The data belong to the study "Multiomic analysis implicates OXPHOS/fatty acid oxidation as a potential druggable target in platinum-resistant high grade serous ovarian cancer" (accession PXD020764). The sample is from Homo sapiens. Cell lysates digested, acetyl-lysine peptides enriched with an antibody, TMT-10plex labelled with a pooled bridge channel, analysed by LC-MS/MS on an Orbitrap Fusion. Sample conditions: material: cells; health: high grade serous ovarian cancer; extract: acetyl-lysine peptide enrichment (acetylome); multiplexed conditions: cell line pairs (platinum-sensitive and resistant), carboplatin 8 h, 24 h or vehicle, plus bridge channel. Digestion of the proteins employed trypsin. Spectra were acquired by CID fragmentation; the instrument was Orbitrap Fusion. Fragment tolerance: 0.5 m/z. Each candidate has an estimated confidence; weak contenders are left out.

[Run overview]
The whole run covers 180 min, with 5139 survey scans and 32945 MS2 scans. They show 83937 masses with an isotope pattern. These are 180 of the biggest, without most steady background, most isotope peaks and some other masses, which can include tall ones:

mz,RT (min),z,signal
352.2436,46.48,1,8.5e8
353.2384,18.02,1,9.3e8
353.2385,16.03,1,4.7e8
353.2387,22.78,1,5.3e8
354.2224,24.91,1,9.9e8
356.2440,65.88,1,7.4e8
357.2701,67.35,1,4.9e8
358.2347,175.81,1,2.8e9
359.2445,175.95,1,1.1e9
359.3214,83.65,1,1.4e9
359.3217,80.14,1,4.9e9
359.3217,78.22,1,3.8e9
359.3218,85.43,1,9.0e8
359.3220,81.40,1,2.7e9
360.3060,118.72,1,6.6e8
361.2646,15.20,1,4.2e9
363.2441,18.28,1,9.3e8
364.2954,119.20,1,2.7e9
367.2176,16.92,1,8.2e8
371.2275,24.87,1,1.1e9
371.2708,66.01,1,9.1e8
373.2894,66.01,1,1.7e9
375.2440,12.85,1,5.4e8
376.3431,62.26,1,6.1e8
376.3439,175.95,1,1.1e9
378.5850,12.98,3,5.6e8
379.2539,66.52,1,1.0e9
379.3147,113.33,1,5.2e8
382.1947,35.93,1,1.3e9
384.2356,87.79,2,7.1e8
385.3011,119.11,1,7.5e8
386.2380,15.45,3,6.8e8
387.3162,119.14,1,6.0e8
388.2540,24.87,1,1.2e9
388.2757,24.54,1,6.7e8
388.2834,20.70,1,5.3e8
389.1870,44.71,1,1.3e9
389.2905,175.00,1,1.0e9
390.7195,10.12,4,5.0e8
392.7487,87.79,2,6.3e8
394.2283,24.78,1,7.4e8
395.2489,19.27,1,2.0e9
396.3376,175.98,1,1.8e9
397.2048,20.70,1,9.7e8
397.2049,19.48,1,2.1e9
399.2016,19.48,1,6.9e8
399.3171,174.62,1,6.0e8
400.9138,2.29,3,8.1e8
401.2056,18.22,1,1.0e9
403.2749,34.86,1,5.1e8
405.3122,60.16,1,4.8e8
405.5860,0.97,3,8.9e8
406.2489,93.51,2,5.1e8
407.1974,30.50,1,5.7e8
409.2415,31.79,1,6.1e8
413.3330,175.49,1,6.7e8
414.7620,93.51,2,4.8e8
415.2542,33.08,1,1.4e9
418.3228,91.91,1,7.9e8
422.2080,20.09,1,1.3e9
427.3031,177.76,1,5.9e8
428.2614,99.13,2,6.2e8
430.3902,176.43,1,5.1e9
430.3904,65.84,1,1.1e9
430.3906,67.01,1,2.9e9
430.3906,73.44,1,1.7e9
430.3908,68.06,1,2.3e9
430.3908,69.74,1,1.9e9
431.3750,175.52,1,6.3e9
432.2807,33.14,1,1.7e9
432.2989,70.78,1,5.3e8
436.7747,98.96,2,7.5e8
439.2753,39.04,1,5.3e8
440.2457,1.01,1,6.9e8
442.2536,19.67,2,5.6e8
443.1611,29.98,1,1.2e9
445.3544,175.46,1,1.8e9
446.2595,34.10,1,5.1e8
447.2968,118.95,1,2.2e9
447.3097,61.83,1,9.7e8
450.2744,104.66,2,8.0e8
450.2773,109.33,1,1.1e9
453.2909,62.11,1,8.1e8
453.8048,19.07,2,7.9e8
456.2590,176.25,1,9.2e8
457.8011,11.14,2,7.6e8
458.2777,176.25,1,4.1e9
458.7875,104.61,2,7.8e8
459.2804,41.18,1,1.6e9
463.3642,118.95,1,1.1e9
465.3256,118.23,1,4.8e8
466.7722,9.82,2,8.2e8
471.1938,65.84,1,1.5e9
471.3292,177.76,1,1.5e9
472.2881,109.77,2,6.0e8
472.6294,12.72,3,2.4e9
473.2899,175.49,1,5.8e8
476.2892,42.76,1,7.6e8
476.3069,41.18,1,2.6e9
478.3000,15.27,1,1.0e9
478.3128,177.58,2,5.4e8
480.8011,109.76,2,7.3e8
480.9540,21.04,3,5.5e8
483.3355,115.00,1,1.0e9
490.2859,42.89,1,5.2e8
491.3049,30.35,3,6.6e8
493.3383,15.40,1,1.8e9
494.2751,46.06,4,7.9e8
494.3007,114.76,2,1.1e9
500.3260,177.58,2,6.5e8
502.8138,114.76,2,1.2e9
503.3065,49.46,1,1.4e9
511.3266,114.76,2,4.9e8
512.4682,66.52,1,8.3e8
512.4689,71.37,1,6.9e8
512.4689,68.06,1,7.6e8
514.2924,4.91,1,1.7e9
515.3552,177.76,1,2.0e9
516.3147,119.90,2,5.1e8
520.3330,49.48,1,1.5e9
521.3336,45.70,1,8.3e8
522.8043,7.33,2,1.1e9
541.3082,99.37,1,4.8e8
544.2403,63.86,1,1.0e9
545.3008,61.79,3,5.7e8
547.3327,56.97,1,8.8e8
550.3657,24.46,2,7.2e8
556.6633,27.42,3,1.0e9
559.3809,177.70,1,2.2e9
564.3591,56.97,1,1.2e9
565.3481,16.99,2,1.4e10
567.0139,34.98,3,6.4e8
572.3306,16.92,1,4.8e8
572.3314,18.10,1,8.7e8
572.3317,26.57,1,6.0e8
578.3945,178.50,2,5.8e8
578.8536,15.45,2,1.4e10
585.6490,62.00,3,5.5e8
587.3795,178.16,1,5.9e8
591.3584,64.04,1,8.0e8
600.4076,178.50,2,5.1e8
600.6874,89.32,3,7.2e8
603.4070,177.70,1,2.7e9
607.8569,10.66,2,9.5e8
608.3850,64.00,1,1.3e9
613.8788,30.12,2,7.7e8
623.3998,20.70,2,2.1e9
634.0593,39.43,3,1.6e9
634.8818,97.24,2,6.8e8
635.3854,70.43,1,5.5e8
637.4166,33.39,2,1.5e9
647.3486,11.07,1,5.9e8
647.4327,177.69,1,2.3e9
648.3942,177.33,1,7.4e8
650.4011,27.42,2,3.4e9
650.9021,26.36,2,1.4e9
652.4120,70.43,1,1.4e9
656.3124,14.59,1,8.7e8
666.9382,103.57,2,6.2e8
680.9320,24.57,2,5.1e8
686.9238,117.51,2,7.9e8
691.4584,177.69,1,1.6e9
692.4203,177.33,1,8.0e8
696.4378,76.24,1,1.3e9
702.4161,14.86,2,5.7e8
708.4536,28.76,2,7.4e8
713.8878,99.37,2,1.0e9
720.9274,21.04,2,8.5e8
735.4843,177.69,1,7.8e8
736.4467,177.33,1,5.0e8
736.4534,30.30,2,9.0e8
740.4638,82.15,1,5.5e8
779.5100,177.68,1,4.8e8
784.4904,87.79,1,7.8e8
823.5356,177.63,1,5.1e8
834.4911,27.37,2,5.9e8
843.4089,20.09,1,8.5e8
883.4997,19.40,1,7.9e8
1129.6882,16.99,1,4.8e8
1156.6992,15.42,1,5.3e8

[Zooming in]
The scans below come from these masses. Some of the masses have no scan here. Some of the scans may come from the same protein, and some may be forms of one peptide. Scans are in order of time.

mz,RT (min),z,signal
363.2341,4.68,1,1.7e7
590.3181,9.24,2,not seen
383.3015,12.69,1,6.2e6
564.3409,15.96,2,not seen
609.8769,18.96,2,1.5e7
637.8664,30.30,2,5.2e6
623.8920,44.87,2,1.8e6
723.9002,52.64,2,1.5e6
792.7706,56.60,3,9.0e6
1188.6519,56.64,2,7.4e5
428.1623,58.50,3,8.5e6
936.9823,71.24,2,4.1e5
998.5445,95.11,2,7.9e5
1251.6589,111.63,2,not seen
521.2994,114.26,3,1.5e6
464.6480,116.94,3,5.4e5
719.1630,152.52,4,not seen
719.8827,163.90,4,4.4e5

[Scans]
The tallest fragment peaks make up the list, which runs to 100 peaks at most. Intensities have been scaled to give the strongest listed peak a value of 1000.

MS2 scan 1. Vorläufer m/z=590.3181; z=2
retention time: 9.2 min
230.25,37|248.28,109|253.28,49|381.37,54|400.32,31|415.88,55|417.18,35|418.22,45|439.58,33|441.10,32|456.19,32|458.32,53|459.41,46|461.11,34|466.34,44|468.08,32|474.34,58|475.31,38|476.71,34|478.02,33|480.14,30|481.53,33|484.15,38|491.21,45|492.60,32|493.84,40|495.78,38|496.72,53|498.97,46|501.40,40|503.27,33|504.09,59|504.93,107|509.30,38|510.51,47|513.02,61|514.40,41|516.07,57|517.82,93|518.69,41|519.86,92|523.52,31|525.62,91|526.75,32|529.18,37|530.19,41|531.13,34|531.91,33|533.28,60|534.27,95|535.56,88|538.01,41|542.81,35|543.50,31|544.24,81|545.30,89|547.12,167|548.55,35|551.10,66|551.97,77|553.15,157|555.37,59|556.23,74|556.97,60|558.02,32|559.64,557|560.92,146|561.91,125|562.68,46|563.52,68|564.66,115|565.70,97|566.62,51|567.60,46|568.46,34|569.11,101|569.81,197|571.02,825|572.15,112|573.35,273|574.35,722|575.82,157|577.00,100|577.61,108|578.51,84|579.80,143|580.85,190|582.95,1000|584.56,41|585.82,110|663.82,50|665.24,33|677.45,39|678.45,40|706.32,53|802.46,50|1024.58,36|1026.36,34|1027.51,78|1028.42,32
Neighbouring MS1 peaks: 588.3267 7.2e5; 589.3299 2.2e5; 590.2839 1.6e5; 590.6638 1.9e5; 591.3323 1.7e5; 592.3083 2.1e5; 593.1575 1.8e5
Likeliest peptide: unidentified

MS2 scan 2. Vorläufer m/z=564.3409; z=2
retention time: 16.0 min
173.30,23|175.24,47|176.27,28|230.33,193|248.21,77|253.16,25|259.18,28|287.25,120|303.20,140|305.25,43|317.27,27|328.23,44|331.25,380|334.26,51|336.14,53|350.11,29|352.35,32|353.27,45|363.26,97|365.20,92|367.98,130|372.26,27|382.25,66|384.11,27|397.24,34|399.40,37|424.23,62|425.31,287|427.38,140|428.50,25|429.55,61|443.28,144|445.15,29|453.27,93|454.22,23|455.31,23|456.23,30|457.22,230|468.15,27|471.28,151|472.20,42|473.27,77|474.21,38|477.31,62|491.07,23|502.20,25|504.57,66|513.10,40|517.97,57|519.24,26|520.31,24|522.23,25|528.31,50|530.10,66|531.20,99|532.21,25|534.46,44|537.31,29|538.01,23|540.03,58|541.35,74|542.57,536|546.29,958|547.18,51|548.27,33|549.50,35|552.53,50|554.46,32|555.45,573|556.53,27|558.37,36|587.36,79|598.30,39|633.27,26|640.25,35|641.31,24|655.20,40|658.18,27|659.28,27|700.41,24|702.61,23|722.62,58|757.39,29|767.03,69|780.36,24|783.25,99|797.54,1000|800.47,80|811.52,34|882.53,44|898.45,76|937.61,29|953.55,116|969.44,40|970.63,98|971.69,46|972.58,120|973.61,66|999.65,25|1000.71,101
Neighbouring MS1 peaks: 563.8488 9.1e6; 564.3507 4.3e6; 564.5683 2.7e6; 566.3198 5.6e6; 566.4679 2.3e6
Likeliest peptide: [TMT6plex]-TPLGGQK[Acetyl]R, probability 0.99
Source protein: Isoform 2 of Ribonucleoprotein PTB-binding 1 (RAVER1, Q8IY67-2)
Fragment matches:
mz,ion
175.24,y1
473.27,y3
587.36,y5
700.41,y6
797.54,y7
331.25,b1
541.35,b3
953.55,b7
328.23,y2-NH3
455.31,y3-H2O
303.20,a1
555.45,p-H2O^2

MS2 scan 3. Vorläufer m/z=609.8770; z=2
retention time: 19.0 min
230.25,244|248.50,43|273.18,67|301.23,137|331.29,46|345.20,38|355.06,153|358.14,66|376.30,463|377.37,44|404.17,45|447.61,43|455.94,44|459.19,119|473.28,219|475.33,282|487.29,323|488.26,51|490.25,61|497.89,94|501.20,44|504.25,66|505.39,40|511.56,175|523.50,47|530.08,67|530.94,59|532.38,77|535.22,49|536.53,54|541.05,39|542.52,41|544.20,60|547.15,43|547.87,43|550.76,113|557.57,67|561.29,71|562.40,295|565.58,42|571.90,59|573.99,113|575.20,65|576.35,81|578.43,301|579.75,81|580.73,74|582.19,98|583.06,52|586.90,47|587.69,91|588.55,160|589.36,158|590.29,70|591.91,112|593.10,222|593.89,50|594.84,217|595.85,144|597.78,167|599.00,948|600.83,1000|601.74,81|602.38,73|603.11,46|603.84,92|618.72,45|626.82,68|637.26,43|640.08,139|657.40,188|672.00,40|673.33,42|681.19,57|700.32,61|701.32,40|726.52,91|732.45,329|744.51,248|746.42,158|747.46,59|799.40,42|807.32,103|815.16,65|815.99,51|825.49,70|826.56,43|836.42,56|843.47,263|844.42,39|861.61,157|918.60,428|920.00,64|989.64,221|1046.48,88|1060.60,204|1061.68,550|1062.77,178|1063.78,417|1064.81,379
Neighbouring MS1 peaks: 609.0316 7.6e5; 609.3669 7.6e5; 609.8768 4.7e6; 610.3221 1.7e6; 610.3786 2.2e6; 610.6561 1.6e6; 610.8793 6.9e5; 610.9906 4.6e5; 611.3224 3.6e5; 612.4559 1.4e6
Likeliest peptide: [TMT6plex]-AGEK[Acetyl]SVK[TMT6plex], probability 0.99
Source protein: Zinc finger CCCH domain-containing protein 18 (ZC3H18, Q86VM9)
Fragment matches:
mz,ion
376.30,y1
475.33,y2
562.40,y3
732.45,y4
861.61,y5
918.60,y6
301.23,b1
487.29,b3
657.40,b4
744.51,b5
843.47,b6
825.49,b6-H2O
273.18,a1
600.83,p-H2O^2
377.37,y1 13C
488.26,b3 13C

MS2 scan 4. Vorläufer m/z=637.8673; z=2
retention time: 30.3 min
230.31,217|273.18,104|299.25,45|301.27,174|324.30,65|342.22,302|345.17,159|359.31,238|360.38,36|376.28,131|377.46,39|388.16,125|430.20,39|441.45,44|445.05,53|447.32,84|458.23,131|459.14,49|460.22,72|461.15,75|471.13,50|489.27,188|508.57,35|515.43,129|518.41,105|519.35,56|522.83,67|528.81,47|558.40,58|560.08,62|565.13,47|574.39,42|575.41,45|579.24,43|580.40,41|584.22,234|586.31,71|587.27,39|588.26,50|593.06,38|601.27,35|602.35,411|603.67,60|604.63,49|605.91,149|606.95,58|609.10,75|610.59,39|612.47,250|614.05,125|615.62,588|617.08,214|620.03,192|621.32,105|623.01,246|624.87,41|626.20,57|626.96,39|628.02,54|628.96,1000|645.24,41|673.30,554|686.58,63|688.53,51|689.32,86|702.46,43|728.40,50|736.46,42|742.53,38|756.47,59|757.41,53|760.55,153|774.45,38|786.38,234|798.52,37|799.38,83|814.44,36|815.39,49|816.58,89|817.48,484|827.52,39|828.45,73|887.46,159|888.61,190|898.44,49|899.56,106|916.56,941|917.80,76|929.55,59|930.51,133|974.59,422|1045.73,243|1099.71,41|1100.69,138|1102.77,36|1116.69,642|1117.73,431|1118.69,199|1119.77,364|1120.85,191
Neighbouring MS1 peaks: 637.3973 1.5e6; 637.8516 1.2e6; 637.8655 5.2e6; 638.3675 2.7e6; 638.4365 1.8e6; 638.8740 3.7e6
Likeliest peptide: [TMT6plex]-ASTLASGVPSR, probability 0.99
Fragment matches:
mz,ion
359.31,y3
458.23,y4
515.43,y5
673.30,y7
786.38,y8
887.46,y9
974.59,y10
301.27,b1
388.16,b2
489.27,b3
760.55,b6
817.48,b7
916.56,b8
1100.69,b10
342.22,y3-NH3
742.53,b6-H2O
799.38,b7-H2O
898.44,b8-H2O
273.18,a1
574.39,a4
602.35,y6 or b4
628.96,p-H2O^2
459.14,y4 13C

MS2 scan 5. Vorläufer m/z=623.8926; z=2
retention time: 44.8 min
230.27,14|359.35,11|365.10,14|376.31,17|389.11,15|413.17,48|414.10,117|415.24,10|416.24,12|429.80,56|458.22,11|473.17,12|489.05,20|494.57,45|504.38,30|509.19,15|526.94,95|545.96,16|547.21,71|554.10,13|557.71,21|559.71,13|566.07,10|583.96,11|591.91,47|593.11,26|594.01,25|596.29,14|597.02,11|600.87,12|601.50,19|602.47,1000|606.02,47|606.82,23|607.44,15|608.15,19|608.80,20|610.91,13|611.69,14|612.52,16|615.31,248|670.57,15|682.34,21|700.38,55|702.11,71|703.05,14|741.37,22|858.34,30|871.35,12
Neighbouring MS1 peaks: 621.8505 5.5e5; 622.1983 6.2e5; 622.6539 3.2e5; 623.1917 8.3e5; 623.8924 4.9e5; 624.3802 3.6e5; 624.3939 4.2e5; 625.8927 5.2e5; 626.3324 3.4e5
Likeliest peptide: unassigned

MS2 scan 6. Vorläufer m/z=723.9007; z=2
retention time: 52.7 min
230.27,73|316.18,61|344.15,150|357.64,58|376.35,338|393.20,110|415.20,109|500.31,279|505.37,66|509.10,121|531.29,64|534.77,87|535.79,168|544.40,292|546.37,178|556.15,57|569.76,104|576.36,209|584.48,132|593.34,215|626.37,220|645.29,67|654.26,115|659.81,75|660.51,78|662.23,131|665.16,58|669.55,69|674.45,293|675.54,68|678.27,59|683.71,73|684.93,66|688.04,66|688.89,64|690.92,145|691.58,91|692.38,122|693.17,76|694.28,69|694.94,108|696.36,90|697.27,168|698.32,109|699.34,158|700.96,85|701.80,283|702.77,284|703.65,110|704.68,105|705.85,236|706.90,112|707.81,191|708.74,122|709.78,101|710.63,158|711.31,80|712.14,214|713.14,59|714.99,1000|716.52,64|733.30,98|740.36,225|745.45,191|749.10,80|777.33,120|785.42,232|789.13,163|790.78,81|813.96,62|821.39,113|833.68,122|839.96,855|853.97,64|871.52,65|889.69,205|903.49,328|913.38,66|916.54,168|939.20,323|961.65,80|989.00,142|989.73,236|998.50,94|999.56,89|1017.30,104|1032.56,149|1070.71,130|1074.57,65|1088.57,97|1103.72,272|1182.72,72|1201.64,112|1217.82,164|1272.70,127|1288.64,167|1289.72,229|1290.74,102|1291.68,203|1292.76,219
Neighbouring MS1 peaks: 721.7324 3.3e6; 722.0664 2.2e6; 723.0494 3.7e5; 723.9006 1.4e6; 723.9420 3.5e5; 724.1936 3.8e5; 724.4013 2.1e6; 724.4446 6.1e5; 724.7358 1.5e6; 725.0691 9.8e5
Likeliest peptide: [TMT6plex]-NAEK[Acetyl]AMTALAR, probability 0.99
Source protein: Pre-mRNA-splicing factor ISY1 homolog (ISY1, Q9ULR0)
Fragment matches:
mz,ion
531.29,y5
662.23,y6
733.30,y7
903.49,y8
1032.56,y9
1103.72,y10
344.15,b1
415.20,b2
544.40,b3
785.42,b5
916.54,b6
1088.57,b8
1201.64,b9
1272.70,b10
645.29,y6-NH3
716.52,y7-NH3
696.36,b4-H2O
697.27,b4-NH3
316.18,a1
714.99,p-H2O^2

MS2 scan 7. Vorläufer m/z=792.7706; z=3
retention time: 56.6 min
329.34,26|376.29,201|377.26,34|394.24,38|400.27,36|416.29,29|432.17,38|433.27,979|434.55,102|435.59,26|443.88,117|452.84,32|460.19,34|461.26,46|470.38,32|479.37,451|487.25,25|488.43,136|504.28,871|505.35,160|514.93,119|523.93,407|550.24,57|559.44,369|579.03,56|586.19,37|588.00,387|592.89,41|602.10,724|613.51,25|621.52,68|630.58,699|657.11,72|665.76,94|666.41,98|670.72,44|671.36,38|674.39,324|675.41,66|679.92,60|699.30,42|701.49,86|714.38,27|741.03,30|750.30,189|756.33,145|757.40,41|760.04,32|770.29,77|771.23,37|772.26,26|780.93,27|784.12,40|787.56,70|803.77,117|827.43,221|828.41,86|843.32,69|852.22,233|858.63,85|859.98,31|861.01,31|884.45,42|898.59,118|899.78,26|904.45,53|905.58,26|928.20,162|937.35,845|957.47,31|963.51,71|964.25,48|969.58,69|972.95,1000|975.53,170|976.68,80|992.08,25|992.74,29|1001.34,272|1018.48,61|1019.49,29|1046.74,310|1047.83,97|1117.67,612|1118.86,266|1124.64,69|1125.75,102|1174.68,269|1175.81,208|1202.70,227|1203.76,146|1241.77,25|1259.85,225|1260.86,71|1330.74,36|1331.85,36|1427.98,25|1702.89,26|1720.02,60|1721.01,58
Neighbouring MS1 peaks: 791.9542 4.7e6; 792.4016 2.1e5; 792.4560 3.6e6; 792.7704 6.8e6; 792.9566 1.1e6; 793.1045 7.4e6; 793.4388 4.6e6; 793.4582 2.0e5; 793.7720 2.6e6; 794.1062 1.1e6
Likeliest peptide: [TMT6plex]-VASGSTATAAAGPSC[Carbamidomethyl]ALK[Acetyl]AGK[TMT6plex], probability 0.99
Source protein: DNA-binding protein inhibitor ID-1 (ID1, P41134)
Fragment matches:
mz,ion
376.29,y1
433.27,y2
504.28,y3
674.39,y4
394.24,y5^2
858.63,y6
1202.70,y9
602.10,y9^2
1259.85,y10
630.58,y10^2
1330.74,y11
665.76,y11^2
701.49,y12^2
329.34,b1
400.27,b2
904.45,b8
975.53,b9
488.43,b9^2
1046.74,b10
523.93,b10^2
1117.67,b11
559.44,b11^2
1174.68,b12
588.00,b12^2
679.92,b14^2
760.04,b15^2
1702.89,b17
852.22,b17^2
937.35,b18^2
972.95,b19^2
1001.34,b20^2
416.29,y2-NH3
714.38,b6-H2O
957.47,b9-H2O
514.93,b10-H2O^2
928.20,b18-H2O^2
992.08,b20-H2O^2
377.26,y1 13C
505.35,y3 13C
675.41,y4 13C
905.58,b8 13C
976.68,b9 13C
1047.83,b10 13C
1118.86,b11 13C
1175.81,b12 13C
1203.76,y9 13C
1260.86,y10 13C
1331.85,y11 13C

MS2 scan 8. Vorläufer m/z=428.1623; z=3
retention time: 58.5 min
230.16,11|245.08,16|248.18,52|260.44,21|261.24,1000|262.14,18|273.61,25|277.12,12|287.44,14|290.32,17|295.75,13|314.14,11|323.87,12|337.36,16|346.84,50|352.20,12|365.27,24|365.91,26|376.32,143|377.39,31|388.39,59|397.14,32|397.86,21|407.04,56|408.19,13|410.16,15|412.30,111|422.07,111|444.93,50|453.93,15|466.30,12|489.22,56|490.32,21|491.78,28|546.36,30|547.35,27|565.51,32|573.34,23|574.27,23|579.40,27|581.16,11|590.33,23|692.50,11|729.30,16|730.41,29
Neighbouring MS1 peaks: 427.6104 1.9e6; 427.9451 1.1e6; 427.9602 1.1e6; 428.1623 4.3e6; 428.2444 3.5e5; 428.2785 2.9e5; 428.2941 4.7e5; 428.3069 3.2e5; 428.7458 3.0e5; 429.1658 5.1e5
Likeliest peptide: no confident match

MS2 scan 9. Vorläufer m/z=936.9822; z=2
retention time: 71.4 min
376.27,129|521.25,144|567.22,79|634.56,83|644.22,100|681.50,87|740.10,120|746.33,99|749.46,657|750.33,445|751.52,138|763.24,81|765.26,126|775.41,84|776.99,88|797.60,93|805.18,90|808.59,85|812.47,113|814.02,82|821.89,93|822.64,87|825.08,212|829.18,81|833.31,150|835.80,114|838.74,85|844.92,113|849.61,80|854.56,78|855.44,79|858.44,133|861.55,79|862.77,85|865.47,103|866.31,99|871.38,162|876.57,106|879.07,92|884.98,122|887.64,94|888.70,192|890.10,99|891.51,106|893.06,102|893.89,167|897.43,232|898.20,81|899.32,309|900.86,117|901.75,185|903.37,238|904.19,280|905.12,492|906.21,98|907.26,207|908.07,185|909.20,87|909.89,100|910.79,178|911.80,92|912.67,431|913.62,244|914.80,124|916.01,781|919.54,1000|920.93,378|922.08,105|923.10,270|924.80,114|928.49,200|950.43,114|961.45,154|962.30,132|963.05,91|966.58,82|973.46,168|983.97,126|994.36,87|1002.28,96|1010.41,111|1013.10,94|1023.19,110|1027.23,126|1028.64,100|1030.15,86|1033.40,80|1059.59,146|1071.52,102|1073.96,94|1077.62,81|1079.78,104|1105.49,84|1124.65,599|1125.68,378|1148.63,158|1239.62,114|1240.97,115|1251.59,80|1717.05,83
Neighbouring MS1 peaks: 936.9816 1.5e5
Likeliest peptide: [TMT6plex]-YQIDPDAC[Carbamidomethyl]FSAK[TMT6plex], probability 0.90
Source protein: Non-selective voltage-gated ion channel VDAC1 (VDAC1, P21796)
Fragment matches:
mz,ion
376.27,y1
681.50,y4
912.67,y6
1124.65,y8
1239.62,y9
521.25,b2
634.56,b3
749.46,b4
961.45,b6
913.62,y6 13C
1125.68,y8 13C

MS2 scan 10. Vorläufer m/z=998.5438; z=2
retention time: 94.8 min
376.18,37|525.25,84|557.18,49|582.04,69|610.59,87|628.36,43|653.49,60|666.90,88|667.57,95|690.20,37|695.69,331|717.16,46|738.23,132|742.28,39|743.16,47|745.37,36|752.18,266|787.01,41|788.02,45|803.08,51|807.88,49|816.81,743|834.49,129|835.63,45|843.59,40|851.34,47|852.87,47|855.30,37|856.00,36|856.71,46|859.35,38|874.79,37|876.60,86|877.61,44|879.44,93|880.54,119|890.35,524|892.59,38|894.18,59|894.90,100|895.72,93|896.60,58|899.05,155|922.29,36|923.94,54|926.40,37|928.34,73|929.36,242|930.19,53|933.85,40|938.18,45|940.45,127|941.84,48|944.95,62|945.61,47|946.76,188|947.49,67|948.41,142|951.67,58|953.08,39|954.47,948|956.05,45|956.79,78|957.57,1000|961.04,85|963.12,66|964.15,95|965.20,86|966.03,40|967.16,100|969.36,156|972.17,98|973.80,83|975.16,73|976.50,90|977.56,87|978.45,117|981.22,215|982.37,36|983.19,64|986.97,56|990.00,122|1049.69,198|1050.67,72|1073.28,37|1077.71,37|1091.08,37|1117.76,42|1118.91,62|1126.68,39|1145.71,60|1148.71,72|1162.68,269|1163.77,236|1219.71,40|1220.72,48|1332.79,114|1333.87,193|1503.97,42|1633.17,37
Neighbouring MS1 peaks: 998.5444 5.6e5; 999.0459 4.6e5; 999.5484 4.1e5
Likeliest peptide: [TMT6plex]-NVNAGGHK[Acetyl]LGLGLEFQA, probability 0.99
Source protein: Non-selective voltage-gated ion channel VDAC1 (VDAC1, P21796)
Fragment matches:
mz,ion
834.49,y8
947.49,y9
1117.76,y10
628.36,b4
879.44,b7
1049.69,b8
1162.68,b9
1219.71,b10
1332.79,b11
666.90,b11^2
695.69,b12^2
752.18,b13^2
816.81,b14^2
890.35,b15^2
954.47,b16^2
1145.71,b9-NH3
610.59,b10^2 or b4-H2O
835.63,y8 13C
1050.67,b8 13C
1163.77,b9 13C

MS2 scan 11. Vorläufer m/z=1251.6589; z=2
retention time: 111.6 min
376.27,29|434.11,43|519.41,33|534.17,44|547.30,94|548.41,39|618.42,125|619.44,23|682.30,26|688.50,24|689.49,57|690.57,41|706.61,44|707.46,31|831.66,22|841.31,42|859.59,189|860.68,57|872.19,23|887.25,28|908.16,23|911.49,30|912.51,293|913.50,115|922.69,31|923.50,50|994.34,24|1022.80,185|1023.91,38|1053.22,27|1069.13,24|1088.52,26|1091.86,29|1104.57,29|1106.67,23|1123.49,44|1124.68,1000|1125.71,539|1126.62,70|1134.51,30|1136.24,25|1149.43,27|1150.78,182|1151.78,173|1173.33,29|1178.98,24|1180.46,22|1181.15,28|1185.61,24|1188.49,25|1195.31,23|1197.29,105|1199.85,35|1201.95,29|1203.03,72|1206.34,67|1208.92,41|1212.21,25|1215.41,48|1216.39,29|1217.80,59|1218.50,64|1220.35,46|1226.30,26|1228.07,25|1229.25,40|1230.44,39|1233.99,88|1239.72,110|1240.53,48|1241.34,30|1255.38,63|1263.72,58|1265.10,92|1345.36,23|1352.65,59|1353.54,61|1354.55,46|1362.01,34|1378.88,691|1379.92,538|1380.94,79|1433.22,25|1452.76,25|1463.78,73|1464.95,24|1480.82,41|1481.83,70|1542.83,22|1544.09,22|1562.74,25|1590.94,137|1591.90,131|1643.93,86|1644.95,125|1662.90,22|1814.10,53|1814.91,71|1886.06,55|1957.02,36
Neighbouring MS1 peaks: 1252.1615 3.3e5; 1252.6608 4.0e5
Relative to scan 9, the neutral mass is about 629.35 Da heavier. Recurring here: that scan's y1, y6, y8 and y9. Moved by the same mass: that scan's b2 to 1150.78 (b8 here), b4 to 1378.88 (b10 here), b6 to 1590.94 (b12 here).
Likeliest peptide: [TMT6plex]-FGIAAK[Acetyl]YQIDPDAC[Carbamidomethyl]FSAK[TMT6plex], probability 0.99
Source protein: Non-selective voltage-gated ion channel VDAC1 (VDAC1, P21796)
Fragment matches:
mz,ion
376.27,y1
912.51,y6
1124.68,y8
1239.72,y9
1480.82,y11
1643.93,y12
1814.10,y13
547.30,b3
618.42,b4
689.49,b5
859.59,b6
1022.80,b7
1150.78,b8
1378.88,b10
1590.94,b12
1106.67,y8-H2O
1463.78,y11-NH3
1644.95,b13-NH3
519.41,a3
831.66,a6
548.41,b3 13C
619.44,b4 13C
860.68,b6 13C
913.50,y6 13C
1023.91,b7 13C
1125.71,y8 13C
1240.53,y9 13C
1379.92,b10 13C
1464.95,y11-NH3 13C
1591.90,b12 13C
1814.91,y13 13C

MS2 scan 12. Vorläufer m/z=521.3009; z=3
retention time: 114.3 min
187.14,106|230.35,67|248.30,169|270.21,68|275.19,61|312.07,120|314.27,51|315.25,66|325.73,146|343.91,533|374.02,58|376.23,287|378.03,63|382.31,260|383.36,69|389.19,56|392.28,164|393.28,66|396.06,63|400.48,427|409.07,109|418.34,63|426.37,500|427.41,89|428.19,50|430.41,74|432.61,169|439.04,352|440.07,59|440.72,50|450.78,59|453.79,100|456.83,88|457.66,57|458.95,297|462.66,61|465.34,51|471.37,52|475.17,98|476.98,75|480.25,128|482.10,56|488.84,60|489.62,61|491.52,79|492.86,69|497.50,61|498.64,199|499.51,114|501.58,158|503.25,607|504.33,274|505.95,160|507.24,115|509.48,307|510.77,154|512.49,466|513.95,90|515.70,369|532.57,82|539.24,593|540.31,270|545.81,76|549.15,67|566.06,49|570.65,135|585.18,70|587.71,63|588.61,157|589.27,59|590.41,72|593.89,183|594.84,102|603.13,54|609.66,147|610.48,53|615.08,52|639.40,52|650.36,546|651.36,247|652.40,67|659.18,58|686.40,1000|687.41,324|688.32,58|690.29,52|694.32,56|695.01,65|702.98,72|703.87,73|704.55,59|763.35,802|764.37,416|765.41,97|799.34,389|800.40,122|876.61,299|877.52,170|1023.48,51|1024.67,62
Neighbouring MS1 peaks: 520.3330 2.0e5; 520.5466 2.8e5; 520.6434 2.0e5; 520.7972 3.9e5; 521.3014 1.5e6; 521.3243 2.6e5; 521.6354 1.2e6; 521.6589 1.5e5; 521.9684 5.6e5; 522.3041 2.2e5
Likeliest peptide: [TMT6plex]-C[Carbamidomethyl]IFLLFINHR, probability 0.99
Source protein: DNA mismatch repair protein Mlh1 (MLH1, P40692)
Fragment matches:
mz,ion
312.07,y2
426.37,y3
539.24,y4
686.40,y5
343.91,y5^2
799.34,y6
400.48,y6^2
456.83,y7^2
503.25,b2
650.36,b3
763.35,b4
876.61,b5
439.04,b5^2
1023.48,b6
512.49,b6^2
475.17,a2
515.70,p-H2O^3
427.41,y3 13C
504.33,b2 13C
540.31,y4 13C
651.36,b3 13C
687.41,y5 13C
764.37,b4 13C
800.40,y6 13C
877.52,b5 13C

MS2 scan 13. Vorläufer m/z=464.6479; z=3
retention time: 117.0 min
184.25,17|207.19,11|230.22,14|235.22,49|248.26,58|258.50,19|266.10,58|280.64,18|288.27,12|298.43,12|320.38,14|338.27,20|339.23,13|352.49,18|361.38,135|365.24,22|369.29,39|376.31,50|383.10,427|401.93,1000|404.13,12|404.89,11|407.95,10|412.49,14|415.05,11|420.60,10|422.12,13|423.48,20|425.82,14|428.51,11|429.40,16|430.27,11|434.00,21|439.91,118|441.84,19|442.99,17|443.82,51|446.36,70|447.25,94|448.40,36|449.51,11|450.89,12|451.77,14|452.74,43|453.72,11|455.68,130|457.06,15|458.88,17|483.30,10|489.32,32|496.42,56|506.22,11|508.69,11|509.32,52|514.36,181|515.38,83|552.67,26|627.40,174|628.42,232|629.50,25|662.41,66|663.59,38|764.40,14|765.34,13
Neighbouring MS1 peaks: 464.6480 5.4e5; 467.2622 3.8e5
Likeliest peptide: [TMT6plex]-TALLHLLLLR, probability 0.99
Source protein: Inositol 1,4,5-trisphosphate receptor-interacting protein (ITPRIP, Q8IWB1)
Fragment matches:
mz,ion
514.36,y4
627.40,y5
628.42,b4
439.91,b6^2
383.10,y6^2 or b5^2
629.50,b4 13C

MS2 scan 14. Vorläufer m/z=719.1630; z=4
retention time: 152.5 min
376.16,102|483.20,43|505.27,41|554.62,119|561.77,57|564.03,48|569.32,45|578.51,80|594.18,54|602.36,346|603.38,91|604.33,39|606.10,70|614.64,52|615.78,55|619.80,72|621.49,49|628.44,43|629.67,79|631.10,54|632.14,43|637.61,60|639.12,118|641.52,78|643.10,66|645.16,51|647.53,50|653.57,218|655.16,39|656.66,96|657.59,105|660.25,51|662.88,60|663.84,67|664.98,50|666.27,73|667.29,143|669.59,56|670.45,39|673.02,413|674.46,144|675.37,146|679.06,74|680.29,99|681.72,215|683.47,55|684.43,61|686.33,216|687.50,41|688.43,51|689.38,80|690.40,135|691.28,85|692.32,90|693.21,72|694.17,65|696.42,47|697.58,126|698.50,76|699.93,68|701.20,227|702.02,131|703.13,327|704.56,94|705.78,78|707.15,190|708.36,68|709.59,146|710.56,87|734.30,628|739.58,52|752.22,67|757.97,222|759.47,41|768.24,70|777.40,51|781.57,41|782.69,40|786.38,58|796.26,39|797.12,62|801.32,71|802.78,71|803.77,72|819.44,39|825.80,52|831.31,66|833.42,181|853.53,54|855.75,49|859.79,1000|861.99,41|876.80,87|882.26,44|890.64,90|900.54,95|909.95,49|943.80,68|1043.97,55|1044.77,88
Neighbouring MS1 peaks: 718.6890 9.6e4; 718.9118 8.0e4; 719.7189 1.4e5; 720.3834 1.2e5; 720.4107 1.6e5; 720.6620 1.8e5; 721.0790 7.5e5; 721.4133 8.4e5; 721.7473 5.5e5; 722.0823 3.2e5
Likeliest peptide: [TMT6plex]-IPLNPYLNLHSLLPASNLAGK[Acetyl]EAR selected as M+1, probability 0.70; alternatively other, probability 0.30
Source protein: Isoform 2 of Ribonucleoprotein PTB-binding 1 (RAVER1, Q8IY67-2), if the peptide is right
Fragment matches:
mz,ion
602.36,y5
673.02,y6
786.38,y7
900.54,y8
667.29,b4
703.13,b10^2
859.79,y16^2 or b13^2
603.38,y5 13C

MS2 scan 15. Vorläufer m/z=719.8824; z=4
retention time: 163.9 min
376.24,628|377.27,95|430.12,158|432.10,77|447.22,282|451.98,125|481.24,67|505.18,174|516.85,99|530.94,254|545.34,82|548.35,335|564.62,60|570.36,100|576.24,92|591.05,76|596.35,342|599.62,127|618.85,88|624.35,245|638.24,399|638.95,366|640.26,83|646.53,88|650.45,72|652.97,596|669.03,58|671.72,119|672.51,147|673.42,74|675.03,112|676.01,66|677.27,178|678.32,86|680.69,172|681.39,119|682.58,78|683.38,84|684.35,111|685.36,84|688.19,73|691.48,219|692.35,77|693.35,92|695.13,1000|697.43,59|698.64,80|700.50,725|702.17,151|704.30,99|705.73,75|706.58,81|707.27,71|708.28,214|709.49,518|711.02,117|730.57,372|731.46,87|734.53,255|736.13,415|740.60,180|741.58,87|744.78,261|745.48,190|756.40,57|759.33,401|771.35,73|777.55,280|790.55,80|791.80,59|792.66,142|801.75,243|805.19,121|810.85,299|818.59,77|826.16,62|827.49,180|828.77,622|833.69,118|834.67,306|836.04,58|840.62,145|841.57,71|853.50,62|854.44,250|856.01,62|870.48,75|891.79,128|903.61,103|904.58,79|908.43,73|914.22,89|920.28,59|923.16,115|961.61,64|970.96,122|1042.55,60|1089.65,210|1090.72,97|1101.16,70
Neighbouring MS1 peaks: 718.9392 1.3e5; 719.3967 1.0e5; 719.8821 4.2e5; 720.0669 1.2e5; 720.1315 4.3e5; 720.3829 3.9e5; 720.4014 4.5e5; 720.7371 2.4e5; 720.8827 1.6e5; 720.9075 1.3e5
Likeliest peptide: [TMT6plex]-GALVLGYEGWLAGYQMNFETAK[TMT6plex], probability 0.99
Source protein: Non-selective voltage-gated ion channel VDAC1 (VDAC1, P21796)
Fragment matches:
mz,ion
376.24,y1
447.22,y2
548.35,y3
677.27,y4
709.49,y10^2
744.78,y11^2
923.16,y14^2
570.36,b4
683.38,b5
740.60,b6
903.61,b7
1089.65,b9
695.13,b11^2
730.57,b12^2
759.33,b13^2
840.62,b14^2
377.27,y1 13C
678.32,y4 13C
741.58,b6 13C
1090.72,b9 13C

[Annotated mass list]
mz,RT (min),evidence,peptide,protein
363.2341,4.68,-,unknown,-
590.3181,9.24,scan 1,unknown,-
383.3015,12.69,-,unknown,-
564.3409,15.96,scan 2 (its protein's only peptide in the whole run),[TMT6plex]-TPLGGQK[Acetyl]R,RAVER1 (rests on one peptide)
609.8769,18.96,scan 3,[TMT6plex]-AGEK[Acetyl]SVK[TMT6plex],ZC3H18
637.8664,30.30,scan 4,[TMT6plex]-ASTLASGVPSR,-
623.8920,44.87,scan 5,unknown,-
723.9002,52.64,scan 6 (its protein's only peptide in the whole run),[TMT6plex]-NAEK[Acetyl]AMTALAR,ISY1 (rests on one peptide)
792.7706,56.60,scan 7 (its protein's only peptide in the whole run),[TMT6plex]-VASGSTATAAAGPSC[Carbamidomethyl]ALK[Acetyl]AGK[TMT6plex],ID1 (rests on one peptide)
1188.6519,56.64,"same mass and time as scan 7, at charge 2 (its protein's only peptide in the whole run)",[TMT6plex]-VASGSTATAAAGPSC[Carbamidomethyl]ALK[Acetyl]AGK[TMT6plex],ID1 (rests on one peptide)
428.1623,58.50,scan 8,unknown,-
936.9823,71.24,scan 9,[TMT6plex]-YQIDPDAC[Carbamidomethyl]FSAK[TMT6plex],VDAC1
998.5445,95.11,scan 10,[TMT6plex]-NVNAGGHK[Acetyl]LGLGLEFQA,VDAC1
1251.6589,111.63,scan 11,[TMT6plex]-FGIAAK[Acetyl]YQIDPDAC[Carbamidomethyl]FSAK[TMT6plex],VDAC1
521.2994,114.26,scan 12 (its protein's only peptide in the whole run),[TMT6plex]-C[Carbamidomethyl]IFLLFINHR,MLH1 (rests on one peptide)
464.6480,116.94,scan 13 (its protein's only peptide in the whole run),[TMT6plex]-TALLHLLLLR,ITPRIP (rests on one peptide)
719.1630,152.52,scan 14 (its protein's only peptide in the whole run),[TMT6plex]-IPLNPYLNLHSLLPASNLAGK[Acetyl]EAR selected as M+1 (uncertain),"RAVER1, if the peptide is right (rests on one peptide)"
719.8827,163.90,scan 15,[TMT6plex]-GALVLGYEGWLAGYQMNFETAK[TMT6plex],VDAC1

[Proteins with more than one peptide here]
- Scans 9, 10, 11 and 15: 4 peptides of Non-selective voltage-gated ion channel VDAC1 (VDAC1, P21796). These scans cover residues 140-161, 219-236 and 267-283 of its 283 residues.